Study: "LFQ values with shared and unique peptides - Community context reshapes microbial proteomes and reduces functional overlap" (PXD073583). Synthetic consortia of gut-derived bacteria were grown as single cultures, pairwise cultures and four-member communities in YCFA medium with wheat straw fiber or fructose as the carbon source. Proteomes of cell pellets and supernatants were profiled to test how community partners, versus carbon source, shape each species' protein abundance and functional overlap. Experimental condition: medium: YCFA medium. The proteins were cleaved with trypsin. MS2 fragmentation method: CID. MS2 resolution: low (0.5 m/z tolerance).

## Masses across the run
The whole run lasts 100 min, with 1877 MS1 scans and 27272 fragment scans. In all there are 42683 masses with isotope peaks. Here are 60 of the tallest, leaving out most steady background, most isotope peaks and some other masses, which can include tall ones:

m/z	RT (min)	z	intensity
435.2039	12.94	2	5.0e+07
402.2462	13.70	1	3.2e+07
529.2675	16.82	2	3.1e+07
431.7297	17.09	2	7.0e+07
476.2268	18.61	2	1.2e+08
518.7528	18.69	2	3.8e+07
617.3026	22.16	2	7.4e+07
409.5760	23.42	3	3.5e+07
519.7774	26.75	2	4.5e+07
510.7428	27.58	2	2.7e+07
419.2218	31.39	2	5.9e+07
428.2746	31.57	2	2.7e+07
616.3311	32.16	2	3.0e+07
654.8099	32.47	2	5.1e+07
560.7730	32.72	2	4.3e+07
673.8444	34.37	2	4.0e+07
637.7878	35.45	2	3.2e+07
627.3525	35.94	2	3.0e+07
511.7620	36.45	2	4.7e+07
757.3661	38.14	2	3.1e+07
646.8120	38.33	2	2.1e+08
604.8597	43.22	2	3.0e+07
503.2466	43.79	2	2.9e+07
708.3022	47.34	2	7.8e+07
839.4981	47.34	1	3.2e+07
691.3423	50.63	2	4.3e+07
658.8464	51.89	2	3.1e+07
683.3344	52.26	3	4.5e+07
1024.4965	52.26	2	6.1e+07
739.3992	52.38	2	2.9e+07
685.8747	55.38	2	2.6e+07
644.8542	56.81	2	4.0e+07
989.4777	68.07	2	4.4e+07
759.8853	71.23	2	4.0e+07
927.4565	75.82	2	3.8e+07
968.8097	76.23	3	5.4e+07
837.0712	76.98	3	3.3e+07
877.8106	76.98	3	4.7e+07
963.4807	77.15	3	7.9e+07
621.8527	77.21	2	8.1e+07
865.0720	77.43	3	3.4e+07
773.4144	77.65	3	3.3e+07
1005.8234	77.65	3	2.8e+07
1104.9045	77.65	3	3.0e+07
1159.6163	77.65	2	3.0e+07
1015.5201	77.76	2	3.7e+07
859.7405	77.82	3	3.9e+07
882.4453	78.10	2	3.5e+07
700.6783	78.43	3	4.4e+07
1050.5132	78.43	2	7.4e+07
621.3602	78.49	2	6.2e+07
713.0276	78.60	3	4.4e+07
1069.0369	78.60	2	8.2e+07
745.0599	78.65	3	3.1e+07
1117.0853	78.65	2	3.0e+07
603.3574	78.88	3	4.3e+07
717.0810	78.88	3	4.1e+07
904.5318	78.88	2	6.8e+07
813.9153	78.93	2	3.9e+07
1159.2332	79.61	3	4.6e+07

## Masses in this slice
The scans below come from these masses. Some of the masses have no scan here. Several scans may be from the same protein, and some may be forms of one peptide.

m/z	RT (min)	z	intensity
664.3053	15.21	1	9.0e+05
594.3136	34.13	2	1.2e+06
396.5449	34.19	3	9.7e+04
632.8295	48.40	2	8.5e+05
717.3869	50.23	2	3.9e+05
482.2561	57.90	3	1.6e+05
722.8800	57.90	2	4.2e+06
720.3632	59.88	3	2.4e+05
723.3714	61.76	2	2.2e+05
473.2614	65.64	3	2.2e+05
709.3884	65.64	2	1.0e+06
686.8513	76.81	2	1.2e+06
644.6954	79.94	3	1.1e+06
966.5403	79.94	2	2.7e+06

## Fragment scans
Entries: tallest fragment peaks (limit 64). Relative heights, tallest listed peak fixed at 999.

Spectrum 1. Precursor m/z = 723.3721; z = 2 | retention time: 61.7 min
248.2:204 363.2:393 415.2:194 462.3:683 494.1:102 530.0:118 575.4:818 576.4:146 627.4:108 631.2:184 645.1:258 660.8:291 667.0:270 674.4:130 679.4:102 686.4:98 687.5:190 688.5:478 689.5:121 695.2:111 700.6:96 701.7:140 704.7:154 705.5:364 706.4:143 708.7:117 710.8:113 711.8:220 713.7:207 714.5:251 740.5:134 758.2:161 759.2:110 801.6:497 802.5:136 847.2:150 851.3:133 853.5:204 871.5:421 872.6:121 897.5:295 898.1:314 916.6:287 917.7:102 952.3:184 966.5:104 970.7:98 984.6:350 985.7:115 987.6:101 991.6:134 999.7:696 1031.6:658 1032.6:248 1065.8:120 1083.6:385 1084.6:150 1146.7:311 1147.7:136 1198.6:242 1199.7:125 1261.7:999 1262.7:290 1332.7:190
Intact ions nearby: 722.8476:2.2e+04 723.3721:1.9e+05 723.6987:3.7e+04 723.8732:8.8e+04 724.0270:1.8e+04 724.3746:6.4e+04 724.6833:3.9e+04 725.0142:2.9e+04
Call: IADDN[+0.9840]DLLLVDTK
Assignment confidence: 99%
Next best: -
Protein: Helicase HerA-like C-terminal domain-containing protein (SAMN02745229_01983, A0A1M5Z3N8, Butyrivibrio fibrisolvens)
Matched peaks:
m/z 248.2: y2+
m/z 363.2: y3+
m/z 415.2: b4+
m/z 462.3: y4+
m/z 575.4: y5+
m/z 576.4: y5+ iso1
m/z 667.0: y12++
m/z 688.5: y6+
m/z 689.5: y6+ iso1
m/z 714.5: prec-H2O++
m/z 758.2: b7+
m/z 801.6: y7+
m/z 802.5: y7+ iso1
m/z 853.5: b8-H2O+
m/z 871.5: b8+
m/z 872.6: b8+ iso1
m/z 916.6: y8+
m/z 917.7: y8+ iso1
m/z 966.5: b9-H2O+
m/z 984.6: b9+
m/z 985.7: b9+ iso1
m/z 1031.6: y9+
m/z 1032.6: y9+ iso1
m/z 1083.6: b10+
m/z 1084.6: b10+ iso1
m/z 1146.7: y10+
m/z 1147.7: y10+ iso1
m/z 1198.6: b11+
m/z 1199.7: b11+ iso1
m/z 1261.7: y11+
m/z 1262.7: y11+ iso1
m/z 1332.7: y12+

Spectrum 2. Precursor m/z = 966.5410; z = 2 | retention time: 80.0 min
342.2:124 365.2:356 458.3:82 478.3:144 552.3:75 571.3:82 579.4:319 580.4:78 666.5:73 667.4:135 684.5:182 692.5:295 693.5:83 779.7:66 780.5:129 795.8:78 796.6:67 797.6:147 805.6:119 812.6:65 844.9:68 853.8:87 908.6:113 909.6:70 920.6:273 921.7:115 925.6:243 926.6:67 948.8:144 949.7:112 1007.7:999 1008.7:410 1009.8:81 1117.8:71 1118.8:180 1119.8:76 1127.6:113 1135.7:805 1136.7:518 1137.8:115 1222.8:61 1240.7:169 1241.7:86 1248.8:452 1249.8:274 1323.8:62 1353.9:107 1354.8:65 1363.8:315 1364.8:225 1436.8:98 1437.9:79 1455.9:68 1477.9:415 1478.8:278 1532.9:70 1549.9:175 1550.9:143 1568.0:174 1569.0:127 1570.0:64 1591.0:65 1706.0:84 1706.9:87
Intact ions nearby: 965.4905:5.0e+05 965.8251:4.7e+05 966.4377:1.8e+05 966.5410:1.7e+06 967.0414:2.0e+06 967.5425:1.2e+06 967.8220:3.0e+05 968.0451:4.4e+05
Call: ILDLNDLQSDILTIAFK
Assignment confidence: 99%
Next best: -
Protein: Helicase HerA-like C-terminal domain-containing protein (SAMN02745229_01983, A0A1M5Z3N8, Butyrivibrio fibrisolvens)
Matched peaks:
m/z 342.2: b3+
m/z 365.2: y3+
m/z 478.3: y4+
m/z 552.3: b5-NH3+
m/z 579.4: y5+
m/z 580.4: y5+ iso1
m/z 666.5: b6-H2O+
m/z 667.4: b6-NH3+
m/z 684.5: b6+
m/z 692.5: y6+
m/z 693.5: y6+ iso1
m/z 780.5: b7-NH3+
m/z 797.6: b7+
m/z 805.6: y7+
m/z 853.8: y15++
m/z 908.6: b8-NH3+
m/z 909.6: b8-NH3+ iso1
m/z 920.6: y8+
m/z 921.7: y8+ iso1
m/z 925.6: b8+
m/z 926.6: b8+ iso1
m/z 1007.7: y9+
m/z 1008.7: y9+ iso1
m/z 1117.8: y10-H2O+
m/z 1127.6: b10+
m/z 1135.7: y10+
m/z 1136.7: y10+ iso1
m/z 1222.8: b11-H2O+
m/z 1240.7: b11+
m/z 1241.7: b11+ iso1
m/z 1248.8: y11+
m/z 1249.8: y11+ iso1
m/z 1353.9: b12+
m/z 1354.8: b12+ iso1
m/z 1363.8: y12+
m/z 1364.8: y12+ iso1
m/z 1436.8: b13-H2O+
m/z 1477.9: y13+
m/z 1478.8: y13+ iso1
m/z 1549.9: b14-H2O+
m/z 1568.0: b14+
m/z 1569.0: b14+ iso1
m/z 1591.0: y14+
m/z 1706.0: y15+
m/z 1706.9: y15+ iso1

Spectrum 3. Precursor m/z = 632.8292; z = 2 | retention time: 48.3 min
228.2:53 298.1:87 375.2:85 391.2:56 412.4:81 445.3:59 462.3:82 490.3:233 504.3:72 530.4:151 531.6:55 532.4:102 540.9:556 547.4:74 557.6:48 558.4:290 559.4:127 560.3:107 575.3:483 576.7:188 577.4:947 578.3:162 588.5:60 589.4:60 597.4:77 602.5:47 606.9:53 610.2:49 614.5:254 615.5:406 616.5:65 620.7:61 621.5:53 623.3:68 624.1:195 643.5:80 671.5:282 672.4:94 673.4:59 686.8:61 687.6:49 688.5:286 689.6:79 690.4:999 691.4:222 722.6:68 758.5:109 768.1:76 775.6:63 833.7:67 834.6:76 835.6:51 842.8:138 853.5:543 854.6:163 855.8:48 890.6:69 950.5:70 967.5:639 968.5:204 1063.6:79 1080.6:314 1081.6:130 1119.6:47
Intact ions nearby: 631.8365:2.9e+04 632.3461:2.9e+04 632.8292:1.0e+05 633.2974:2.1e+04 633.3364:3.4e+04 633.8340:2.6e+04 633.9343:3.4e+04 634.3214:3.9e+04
Call: ALLNYISDNNK
Assignment confidence: 99%
Next best: -
Protein: Helicase HerA-like C-terminal domain-containing protein (SAMN02745229_01983, A0A1M5Z3N8, Butyrivibrio fibrisolvens)
Matched peaks:
m/z 298.1: b3+
m/z 375.2: y3+
m/z 412.4: b4+
m/z 490.3: y4+
m/z 540.9: y9++
m/z 547.4: a5+
m/z 558.4: b5-NH3+
m/z 559.4: b5-NH3+ iso1
m/z 575.3: b5+
m/z 577.4: y5+
m/z 578.3: y5+ iso1
m/z 597.4: y10++
m/z 624.1: prec-H2O++
m/z 671.5: b6-NH3+
m/z 688.5: b6+
m/z 689.6: b6+ iso1
m/z 690.4: y6+
m/z 691.4: y6+ iso1
m/z 758.5: b7-NH3+
m/z 775.6: b7+
m/z 853.5: y7+
m/z 854.6: y7+ iso1
m/z 890.6: b8+
m/z 950.5: y8-NH3+
m/z 967.5: y8+
m/z 968.5: y8+ iso1
m/z 1063.6: y9-NH3+
m/z 1080.6: y9+
m/z 1081.6: y9+ iso1

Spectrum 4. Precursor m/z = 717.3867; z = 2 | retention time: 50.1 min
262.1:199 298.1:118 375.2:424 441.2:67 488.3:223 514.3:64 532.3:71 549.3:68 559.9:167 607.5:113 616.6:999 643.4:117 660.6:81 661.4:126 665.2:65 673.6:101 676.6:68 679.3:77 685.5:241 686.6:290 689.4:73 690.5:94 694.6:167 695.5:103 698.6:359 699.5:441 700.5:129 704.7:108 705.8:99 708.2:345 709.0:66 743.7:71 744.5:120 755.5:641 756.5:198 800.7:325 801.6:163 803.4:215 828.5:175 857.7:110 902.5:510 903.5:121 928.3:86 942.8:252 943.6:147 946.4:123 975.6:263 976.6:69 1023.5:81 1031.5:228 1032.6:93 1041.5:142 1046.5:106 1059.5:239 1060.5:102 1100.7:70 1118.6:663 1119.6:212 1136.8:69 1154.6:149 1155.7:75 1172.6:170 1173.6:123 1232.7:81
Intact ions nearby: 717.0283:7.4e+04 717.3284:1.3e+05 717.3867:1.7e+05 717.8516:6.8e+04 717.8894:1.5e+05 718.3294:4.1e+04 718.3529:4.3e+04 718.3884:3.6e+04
Call: TTISEM[+15.9949]GPLLLSR
Assignment confidence: 99%
Next best: -
Protein: Helicase HerA-like C-terminal domain-containing protein (SAMN02745229_01983, A0A1M5Z3N8, Butyrivibrio fibrisolvens)
Matched peaks:
m/z 262.1: y2+
m/z 375.2: y3+
m/z 488.3: y4+
m/z 514.3: b5-H2O+
m/z 532.3: b5+
m/z 559.9: y10++
m/z 616.6: y11++
m/z 679.3: b6+
m/z 698.6: y6+
m/z 708.2: prec-H2O++
m/z 755.5: y7+
m/z 756.5: y7+ iso1
m/z 902.5: y8+
m/z 903.5: y8+ iso1
m/z 946.4: b9+
m/z 1031.5: y9+
m/z 1032.6: y9+ iso1
m/z 1041.5: b10-H2O+
m/z 1059.5: b10+
m/z 1060.5: b10+ iso1
m/z 1100.7: y10-H2O+
m/z 1118.6: y10+
m/z 1119.6: y10+ iso1
m/z 1154.6: b11-H2O+
m/z 1155.7: b11-H2O+ iso1
m/z 1172.6: b11+
m/z 1173.6: b11+ iso1

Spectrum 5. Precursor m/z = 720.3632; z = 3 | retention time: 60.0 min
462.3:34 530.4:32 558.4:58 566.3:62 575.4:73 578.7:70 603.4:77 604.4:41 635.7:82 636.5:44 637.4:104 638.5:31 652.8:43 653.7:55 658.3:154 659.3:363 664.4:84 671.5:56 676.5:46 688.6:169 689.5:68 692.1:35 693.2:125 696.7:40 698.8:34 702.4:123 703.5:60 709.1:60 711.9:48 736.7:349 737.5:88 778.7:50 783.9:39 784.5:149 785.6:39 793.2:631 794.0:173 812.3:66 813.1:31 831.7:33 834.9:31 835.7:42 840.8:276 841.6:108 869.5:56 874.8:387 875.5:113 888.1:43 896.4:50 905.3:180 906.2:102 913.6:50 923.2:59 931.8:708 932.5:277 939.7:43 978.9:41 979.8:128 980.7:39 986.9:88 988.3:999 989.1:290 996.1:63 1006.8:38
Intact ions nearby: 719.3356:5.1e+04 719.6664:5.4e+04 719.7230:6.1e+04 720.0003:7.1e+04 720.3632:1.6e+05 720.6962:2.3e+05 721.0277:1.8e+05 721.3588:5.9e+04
Call: ALLNYISDNNKEFAAQYGK
Assignment confidence: 99%
Next best: -
Protein: Helicase HerA-like C-terminal domain-containing protein (SAMN02745229_01983, A0A1M5Z3N8, Butyrivibrio fibrisolvens)
Matched peaks:
m/z 575.4: b5+
m/z 635.7: y11++
m/z 637.4: y6+
m/z 638.5: y6+ iso1
m/z 659.3: y17+++
m/z 688.6: b6+ or b12++
m/z 693.2: y12++
m/z 736.7: y13++
m/z 784.5: y7+
m/z 785.6: y7+ iso1
m/z 793.2: y14++
m/z 874.8: y15++
m/z 913.6: y8+
m/z 931.8: y16++
m/z 988.3: y17++

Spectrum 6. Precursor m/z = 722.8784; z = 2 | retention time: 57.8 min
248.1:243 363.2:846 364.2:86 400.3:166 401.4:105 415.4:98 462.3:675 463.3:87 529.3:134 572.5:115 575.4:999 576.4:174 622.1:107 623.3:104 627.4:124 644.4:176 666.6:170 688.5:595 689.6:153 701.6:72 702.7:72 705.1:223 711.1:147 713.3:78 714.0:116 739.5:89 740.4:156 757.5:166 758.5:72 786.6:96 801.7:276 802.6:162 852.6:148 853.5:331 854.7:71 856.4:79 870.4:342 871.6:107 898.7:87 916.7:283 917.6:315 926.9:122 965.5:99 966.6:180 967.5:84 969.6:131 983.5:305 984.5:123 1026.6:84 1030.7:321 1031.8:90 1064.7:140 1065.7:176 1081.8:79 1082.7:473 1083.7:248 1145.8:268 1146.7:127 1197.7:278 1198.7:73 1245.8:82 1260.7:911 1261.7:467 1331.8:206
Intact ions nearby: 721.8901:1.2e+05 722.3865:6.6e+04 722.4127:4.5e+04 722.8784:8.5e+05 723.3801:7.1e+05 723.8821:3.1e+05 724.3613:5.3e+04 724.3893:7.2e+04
Against scan 1, this peptide measures about 0.99 Da lighter. Recurring here: that scan's y2+, y3+, y4+, y5+, y6+, y7+, y8+ and y12++.
Call: IADDNDLLLVDTK
Assignment confidence: 99%
Next best: -
Protein: Helicase HerA-like C-terminal domain-containing protein (SAMN02745229_01983, A0A1M5Z3N8, Butyrivibrio fibrisolvens)
Matched peaks:
m/z 248.1: y2+
m/z 363.2: y3+
m/z 364.2: y3+ iso1
m/z 415.4: b4+
m/z 462.3: y4+
m/z 463.3: y4+ iso1
m/z 529.3: b5+
m/z 575.4: y5+
m/z 576.4: y5+ iso1
m/z 627.4: b6-NH3+
m/z 644.4: b6+
m/z 666.6: y12++
m/z 688.5: y6+
m/z 689.6: y6+ iso1
m/z 714.0: prec-H2O++
m/z 740.4: b7-NH3+
m/z 757.5: b7+
m/z 758.5: b7+ iso1
m/z 801.7: y7+
m/z 802.6: y7+ iso1
m/z 853.5: b8-NH3+
m/z 854.7: b8-NH3+ iso1
m/z 870.4: b8+
m/z 871.6: b8+ iso1
m/z 916.7: y8+
m/z 966.6: b9-NH3+
m/z 967.5: b9-NH3+ iso1
m/z 983.5: b9+
m/z 984.5: b9+ iso1
m/z 1030.7: y9+
m/z 1031.8: y9+ iso1
m/z 1064.7: b10-H2O+
m/z 1065.7: b10-NH3+
m/z 1082.7: b10+
m/z 1083.7: b10+ iso1
m/z 1145.8: y10+
m/z 1146.7: y10+ iso1
m/z 1197.7: b11+
m/z 1198.7: b11+ iso1
m/z 1260.7: y11+
m/z 1261.7: y11+ iso1
m/z 1331.8: y12+

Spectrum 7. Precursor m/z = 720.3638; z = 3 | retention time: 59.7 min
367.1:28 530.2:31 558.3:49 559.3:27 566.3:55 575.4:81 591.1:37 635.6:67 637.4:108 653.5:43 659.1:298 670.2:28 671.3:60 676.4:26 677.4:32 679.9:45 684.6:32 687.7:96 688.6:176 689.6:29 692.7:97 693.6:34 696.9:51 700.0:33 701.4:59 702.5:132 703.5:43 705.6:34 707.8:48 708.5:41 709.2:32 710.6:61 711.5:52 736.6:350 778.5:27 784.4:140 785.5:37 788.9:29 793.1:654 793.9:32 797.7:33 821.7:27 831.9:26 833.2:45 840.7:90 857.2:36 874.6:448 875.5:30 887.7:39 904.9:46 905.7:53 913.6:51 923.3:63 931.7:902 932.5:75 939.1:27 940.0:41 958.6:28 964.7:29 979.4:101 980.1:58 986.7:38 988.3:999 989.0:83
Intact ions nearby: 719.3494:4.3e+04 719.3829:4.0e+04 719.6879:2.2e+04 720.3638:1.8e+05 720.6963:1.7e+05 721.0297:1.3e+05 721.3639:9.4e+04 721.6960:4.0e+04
Same precursor as scan 5 and at about the same time. Shared peaks include scan 5's y7+, y12++, y13++, y14++, y15++, y16++, y17++ and y17+++.
Call: ALLNYISDNNKEFAAQYGK
Assignment confidence: 99%
Next best: -
Protein: Helicase HerA-like C-terminal domain-containing protein (SAMN02745229_01983, A0A1M5Z3N8, Butyrivibrio fibrisolvens)
Matched peaks:
m/z 367.1: y3+
m/z 558.3: b5-NH3+
m/z 566.3: y5+
m/z 575.4: b5+
m/z 637.4: y6+
m/z 659.1: y17+++
m/z 688.6: b12++ or b6+
m/z 692.7: y12++
m/z 736.6: y13++
m/z 784.4: y7+
m/z 785.5: y7+ iso1
m/z 793.1: y14++
m/z 874.6: y15++
m/z 931.7: y16++
m/z 988.3: y17++

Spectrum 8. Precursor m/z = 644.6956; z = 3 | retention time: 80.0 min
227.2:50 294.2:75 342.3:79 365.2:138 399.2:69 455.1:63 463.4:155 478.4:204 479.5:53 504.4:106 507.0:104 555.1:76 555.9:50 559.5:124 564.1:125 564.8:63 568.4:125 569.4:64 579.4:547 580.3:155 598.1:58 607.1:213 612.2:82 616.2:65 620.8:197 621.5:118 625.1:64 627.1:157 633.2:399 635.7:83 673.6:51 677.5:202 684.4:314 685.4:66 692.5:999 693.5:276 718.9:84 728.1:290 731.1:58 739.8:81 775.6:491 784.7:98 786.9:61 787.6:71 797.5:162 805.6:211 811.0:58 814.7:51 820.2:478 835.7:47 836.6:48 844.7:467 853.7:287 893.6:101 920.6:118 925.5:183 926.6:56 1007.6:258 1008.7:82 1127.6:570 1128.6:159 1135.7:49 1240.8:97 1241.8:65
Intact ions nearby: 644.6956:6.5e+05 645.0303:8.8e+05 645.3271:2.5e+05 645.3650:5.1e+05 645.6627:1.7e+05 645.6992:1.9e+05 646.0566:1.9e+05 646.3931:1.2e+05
Same neutral mass as scan 2, at another charge and at about the same time. Shared peaks include that scan's y4+, y5+, y6+, y7+, y8+, y9+, y10+ and y15++.
Call: ILDLNDLQSDILTIAFK
Assignment confidence: 99%
Next best: -
Protein: Helicase HerA-like C-terminal domain-containing protein (SAMN02745229_01983, A0A1M5Z3N8, Butyrivibrio fibrisolvens)
Matched peaks:
m/z 227.2: b2+
m/z 294.2: y2+
m/z 342.3: b3+
m/z 365.2: y3+
m/z 463.4: b8++
m/z 478.4: y4+
m/z 479.5: y4+ iso1
m/z 504.4: y9++
m/z 507.0: b9++
m/z 559.5: y10-H2O++
m/z 568.4: y10++
m/z 569.4: b5+
m/z 579.4: y5+
m/z 580.3: y5+ iso1
m/z 620.8: b11++
m/z 625.1: y11++
m/z 673.6: y12-H2O++
m/z 677.5: b12++
m/z 684.4: b6+
m/z 685.4: b6+ iso1
m/z 692.5: y6+
m/z 693.5: y6+ iso1
m/z 718.9: b13-H2O++
m/z 728.1: b13++
m/z 739.8: y13++
m/z 775.6: b14-H2O++
m/z 784.7: b14++
m/z 786.9: y14-H2O++
m/z 797.5: b7+
m/z 805.6: y7+
m/z 811.0: b15-H2O++
m/z 820.2: b15++
m/z 844.7: y15-H2O++
m/z 853.7: y15++
m/z 893.6: b16++
m/z 920.6: y8+
m/z 925.5: b8+
m/z 926.6: b8+ iso1
m/z 1007.6: y9+
m/z 1008.7: y9+ iso1
m/z 1127.6: b10+
m/z 1128.6: b10+ iso1
m/z 1135.7: y10+
m/z 1240.8: b11+
m/z 1241.8: b11+ iso1

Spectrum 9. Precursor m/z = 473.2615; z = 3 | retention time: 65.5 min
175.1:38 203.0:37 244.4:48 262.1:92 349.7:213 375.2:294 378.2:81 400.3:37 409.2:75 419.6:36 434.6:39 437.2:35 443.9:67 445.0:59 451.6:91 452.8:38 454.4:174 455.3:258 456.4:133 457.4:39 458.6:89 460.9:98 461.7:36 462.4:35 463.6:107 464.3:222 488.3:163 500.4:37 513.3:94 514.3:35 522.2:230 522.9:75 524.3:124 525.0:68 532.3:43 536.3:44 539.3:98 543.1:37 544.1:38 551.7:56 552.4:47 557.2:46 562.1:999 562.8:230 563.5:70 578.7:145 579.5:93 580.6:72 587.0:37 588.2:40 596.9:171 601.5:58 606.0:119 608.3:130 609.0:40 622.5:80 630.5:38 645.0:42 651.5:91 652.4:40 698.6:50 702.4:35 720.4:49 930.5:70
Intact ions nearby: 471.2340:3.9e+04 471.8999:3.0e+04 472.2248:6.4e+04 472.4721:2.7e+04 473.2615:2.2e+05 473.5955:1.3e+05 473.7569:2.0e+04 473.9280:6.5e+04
Compared with scan 4, the neutral mass is about 16.00 Da lighter. The peaks in common include scan 4's b5+, y2+, y3+, y4+ and y6+. Shifted by that mass, divided by the ion's charge: scan 4's b9+ to 930.5, y11++ to 608.3.
Call: TTISEMGPLLLSR
Assignment confidence: 99%
Next best: -
Protein: Helicase HerA-like C-terminal domain-containing protein (SAMN02745229_01983, A0A1M5Z3N8, Butyrivibrio fibrisolvens)
Matched peaks:
m/z 203.0: b2+
m/z 262.1: y2+
m/z 349.7: y6++
m/z 375.2: y3+
m/z 378.2: y7++
m/z 409.2: b8++
m/z 443.9: y8++
m/z 488.3: y4+
m/z 513.3: b10-H2O++
m/z 522.2: b10++
m/z 532.3: b5+
m/z 578.7: b11++
m/z 601.5: y5+
m/z 608.3: y11++
m/z 622.5: b12++
m/z 698.6: y6+
m/z 720.4: b7+
m/z 930.5: b9+

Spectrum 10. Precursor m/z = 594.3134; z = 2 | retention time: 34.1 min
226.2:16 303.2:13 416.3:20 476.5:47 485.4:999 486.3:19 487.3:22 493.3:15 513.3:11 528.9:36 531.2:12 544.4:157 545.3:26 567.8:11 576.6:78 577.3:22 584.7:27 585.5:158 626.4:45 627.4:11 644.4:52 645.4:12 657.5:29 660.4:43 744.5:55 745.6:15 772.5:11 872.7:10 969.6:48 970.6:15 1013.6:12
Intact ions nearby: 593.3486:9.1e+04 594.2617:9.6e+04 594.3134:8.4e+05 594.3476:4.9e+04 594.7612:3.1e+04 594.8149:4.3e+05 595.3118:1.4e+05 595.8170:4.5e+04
Call: MSPQSIGAIQR
Assignment confidence: 99%
Next best: -
Protein: Helicase HerA-like C-terminal domain-containing protein (SAMN02745229_01983, A0A1M5Z3N8, Butyrivibrio fibrisolvens)
Matched peaks:
m/z 476.5: y9-H2O++
m/z 485.4: y9++
m/z 487.3: y4+
m/z 513.3: b5-H2O+
m/z 528.9: y10++
m/z 544.4: y5+
m/z 545.3: y5+ iso1
m/z 585.5: prec-H2O++
m/z 626.4: b6-H2O+
m/z 644.4: b6+
m/z 645.4: b6+ iso1
m/z 657.5: y6+
m/z 744.5: y7+
m/z 745.6: y7+ iso1
m/z 969.6: y9+
m/z 970.6: y9+ iso1
m/z 1013.6: b10+

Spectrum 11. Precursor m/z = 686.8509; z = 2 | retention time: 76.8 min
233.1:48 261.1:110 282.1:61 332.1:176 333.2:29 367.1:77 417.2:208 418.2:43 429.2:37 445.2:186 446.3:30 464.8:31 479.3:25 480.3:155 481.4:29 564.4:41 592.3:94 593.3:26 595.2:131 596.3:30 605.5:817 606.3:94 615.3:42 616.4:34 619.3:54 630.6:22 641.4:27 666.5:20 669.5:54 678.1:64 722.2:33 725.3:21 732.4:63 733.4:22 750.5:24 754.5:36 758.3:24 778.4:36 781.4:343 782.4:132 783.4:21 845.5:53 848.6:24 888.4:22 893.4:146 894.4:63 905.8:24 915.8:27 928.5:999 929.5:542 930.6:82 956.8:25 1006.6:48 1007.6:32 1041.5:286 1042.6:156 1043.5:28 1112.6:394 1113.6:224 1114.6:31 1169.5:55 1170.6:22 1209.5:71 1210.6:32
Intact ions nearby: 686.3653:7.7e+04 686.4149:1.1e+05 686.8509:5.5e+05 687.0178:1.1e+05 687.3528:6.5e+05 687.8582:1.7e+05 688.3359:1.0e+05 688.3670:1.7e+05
Call: YPAIFWDIYGK
Assignment confidence: 99%
Next best: -
Protein: Helicase HerA-like C-terminal domain-containing protein (SAMN02745229_01983, A0A1M5Z3N8, Butyrivibrio fibrisolvens)
Matched peaks:
m/z 233.1: a2+
m/z 261.1: b2+
m/z 332.1: b3+
m/z 367.1: y3+
m/z 417.2: a4+
m/z 445.2: b4+
m/z 446.3: b4+ iso1
m/z 464.8: y7++
m/z 480.3: y4+
m/z 481.4: y4+ iso1
m/z 592.3: b5+
m/z 593.3: b5+ iso1
m/z 595.2: y5+
m/z 596.3: y5+ iso1
m/z 605.5: y10++
m/z 778.4: b6+
m/z 781.4: y6+
m/z 782.4: y6+ iso1
m/z 893.4: b7+
m/z 894.4: b7+ iso1
m/z 928.5: y7+
m/z 929.5: y7+ iso1
m/z 1006.6: b8+
m/z 1007.6: b8+ iso1
m/z 1041.5: y8+
m/z 1042.6: y8+ iso1
m/z 1112.6: y9+
m/z 1113.6: y9+ iso1
m/z 1169.5: b9+
m/z 1170.6: b9+ iso1

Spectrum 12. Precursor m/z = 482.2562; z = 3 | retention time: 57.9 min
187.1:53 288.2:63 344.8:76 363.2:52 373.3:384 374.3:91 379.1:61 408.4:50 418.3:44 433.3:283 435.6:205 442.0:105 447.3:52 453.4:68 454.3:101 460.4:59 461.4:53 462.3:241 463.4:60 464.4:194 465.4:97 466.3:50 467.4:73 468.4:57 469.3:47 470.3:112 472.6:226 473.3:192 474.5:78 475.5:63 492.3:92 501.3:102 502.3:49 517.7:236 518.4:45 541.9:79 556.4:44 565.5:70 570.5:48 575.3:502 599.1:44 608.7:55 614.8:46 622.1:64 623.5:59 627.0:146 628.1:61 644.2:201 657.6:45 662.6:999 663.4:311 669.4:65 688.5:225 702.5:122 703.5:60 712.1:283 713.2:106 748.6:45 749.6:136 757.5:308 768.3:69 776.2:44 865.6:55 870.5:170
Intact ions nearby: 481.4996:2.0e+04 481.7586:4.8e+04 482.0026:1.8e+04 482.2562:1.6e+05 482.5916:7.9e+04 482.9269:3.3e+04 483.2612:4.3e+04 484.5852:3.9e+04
The same neutral mass as scan 6, at another charge and at about the same time. The peaks in common include that scan's b6+, b7+, b8+, y3+, y4+, y5+ and y6+.
Call: IADDNDLLLVDTK
Assignment confidence: 90%
Next best: -
Protein: Helicase HerA-like C-terminal domain-containing protein (SAMN02745229_01983, A0A1M5Z3N8, Butyrivibrio fibrisolvens)
Matched peaks:
m/z 288.2: y5++
m/z 344.8: y6++
m/z 363.2: y3+
m/z 435.6: b8++
m/z 462.3: y4+
m/z 463.4: y4+ iso1
m/z 492.3: b9++
m/z 501.3: a5+
m/z 541.9: b10++
m/z 575.3: y5+
m/z 644.2: b6+
m/z 688.5: y6+
m/z 757.5: b7+
m/z 870.5: b8+

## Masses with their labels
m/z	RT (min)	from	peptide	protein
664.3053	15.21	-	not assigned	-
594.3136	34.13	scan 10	MSPQSIGAIQR	Helicase HerA-like C-terminal domain-containing protein (A0A1M5Z3N8)
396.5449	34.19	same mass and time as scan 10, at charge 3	MSPQSIGAIQR	Helicase HerA-like C-terminal domain-containing protein (A0A1M5Z3N8)
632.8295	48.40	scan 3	ALLNYISDNNK	Helicase HerA-like C-terminal domain-containing protein (A0A1M5Z3N8)
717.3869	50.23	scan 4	TTISEM[+15.9949]GPLLLSR	Helicase HerA-like C-terminal domain-containing protein (A0A1M5Z3N8)
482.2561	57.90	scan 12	IADDNDLLLVDTK	Helicase HerA-like C-terminal domain-containing protein (A0A1M5Z3N8)
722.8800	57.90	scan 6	IADDNDLLLVDTK	Helicase HerA-like C-terminal domain-containing protein (A0A1M5Z3N8)
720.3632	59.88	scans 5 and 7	ALLNYISDNNKEFAAQYGK	Helicase HerA-like C-terminal domain-containing protein (A0A1M5Z3N8)
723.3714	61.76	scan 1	IADDN[+0.9840]DLLLVDTK	Helicase HerA-like C-terminal domain-containing protein (A0A1M5Z3N8)
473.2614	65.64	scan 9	TTISEMGPLLLSR	Helicase HerA-like C-terminal domain-containing protein (A0A1M5Z3N8)
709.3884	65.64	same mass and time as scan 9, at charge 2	TTISEMGPLLLSR	Helicase HerA-like C-terminal domain-containing protein (A0A1M5Z3N8)
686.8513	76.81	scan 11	YPAIFWDIYGK	Helicase HerA-like C-terminal domain-containing protein (A0A1M5Z3N8)
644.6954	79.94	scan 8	ILDLNDLQSDILTIAFK	Helicase HerA-like C-terminal domain-containing protein (A0A1M5Z3N8)
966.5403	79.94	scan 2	ILDLNDLQSDILTIAFK	Helicase HerA-like C-terminal domain-containing protein (A0A1M5Z3N8)

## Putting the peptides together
- Scans 1, 2, 3, 4, 5, 6, 7, 8, 9, 10, 11 and 12: 7 peptides of Helicase HerA-like C-terminal domain-containing protein (SAMN02745229_01983, A0A1M5Z3N8, Butyrivibrio fibrisolvens). These scans cover residues 95-105, 112-154 and 158-187 of its 522 residues.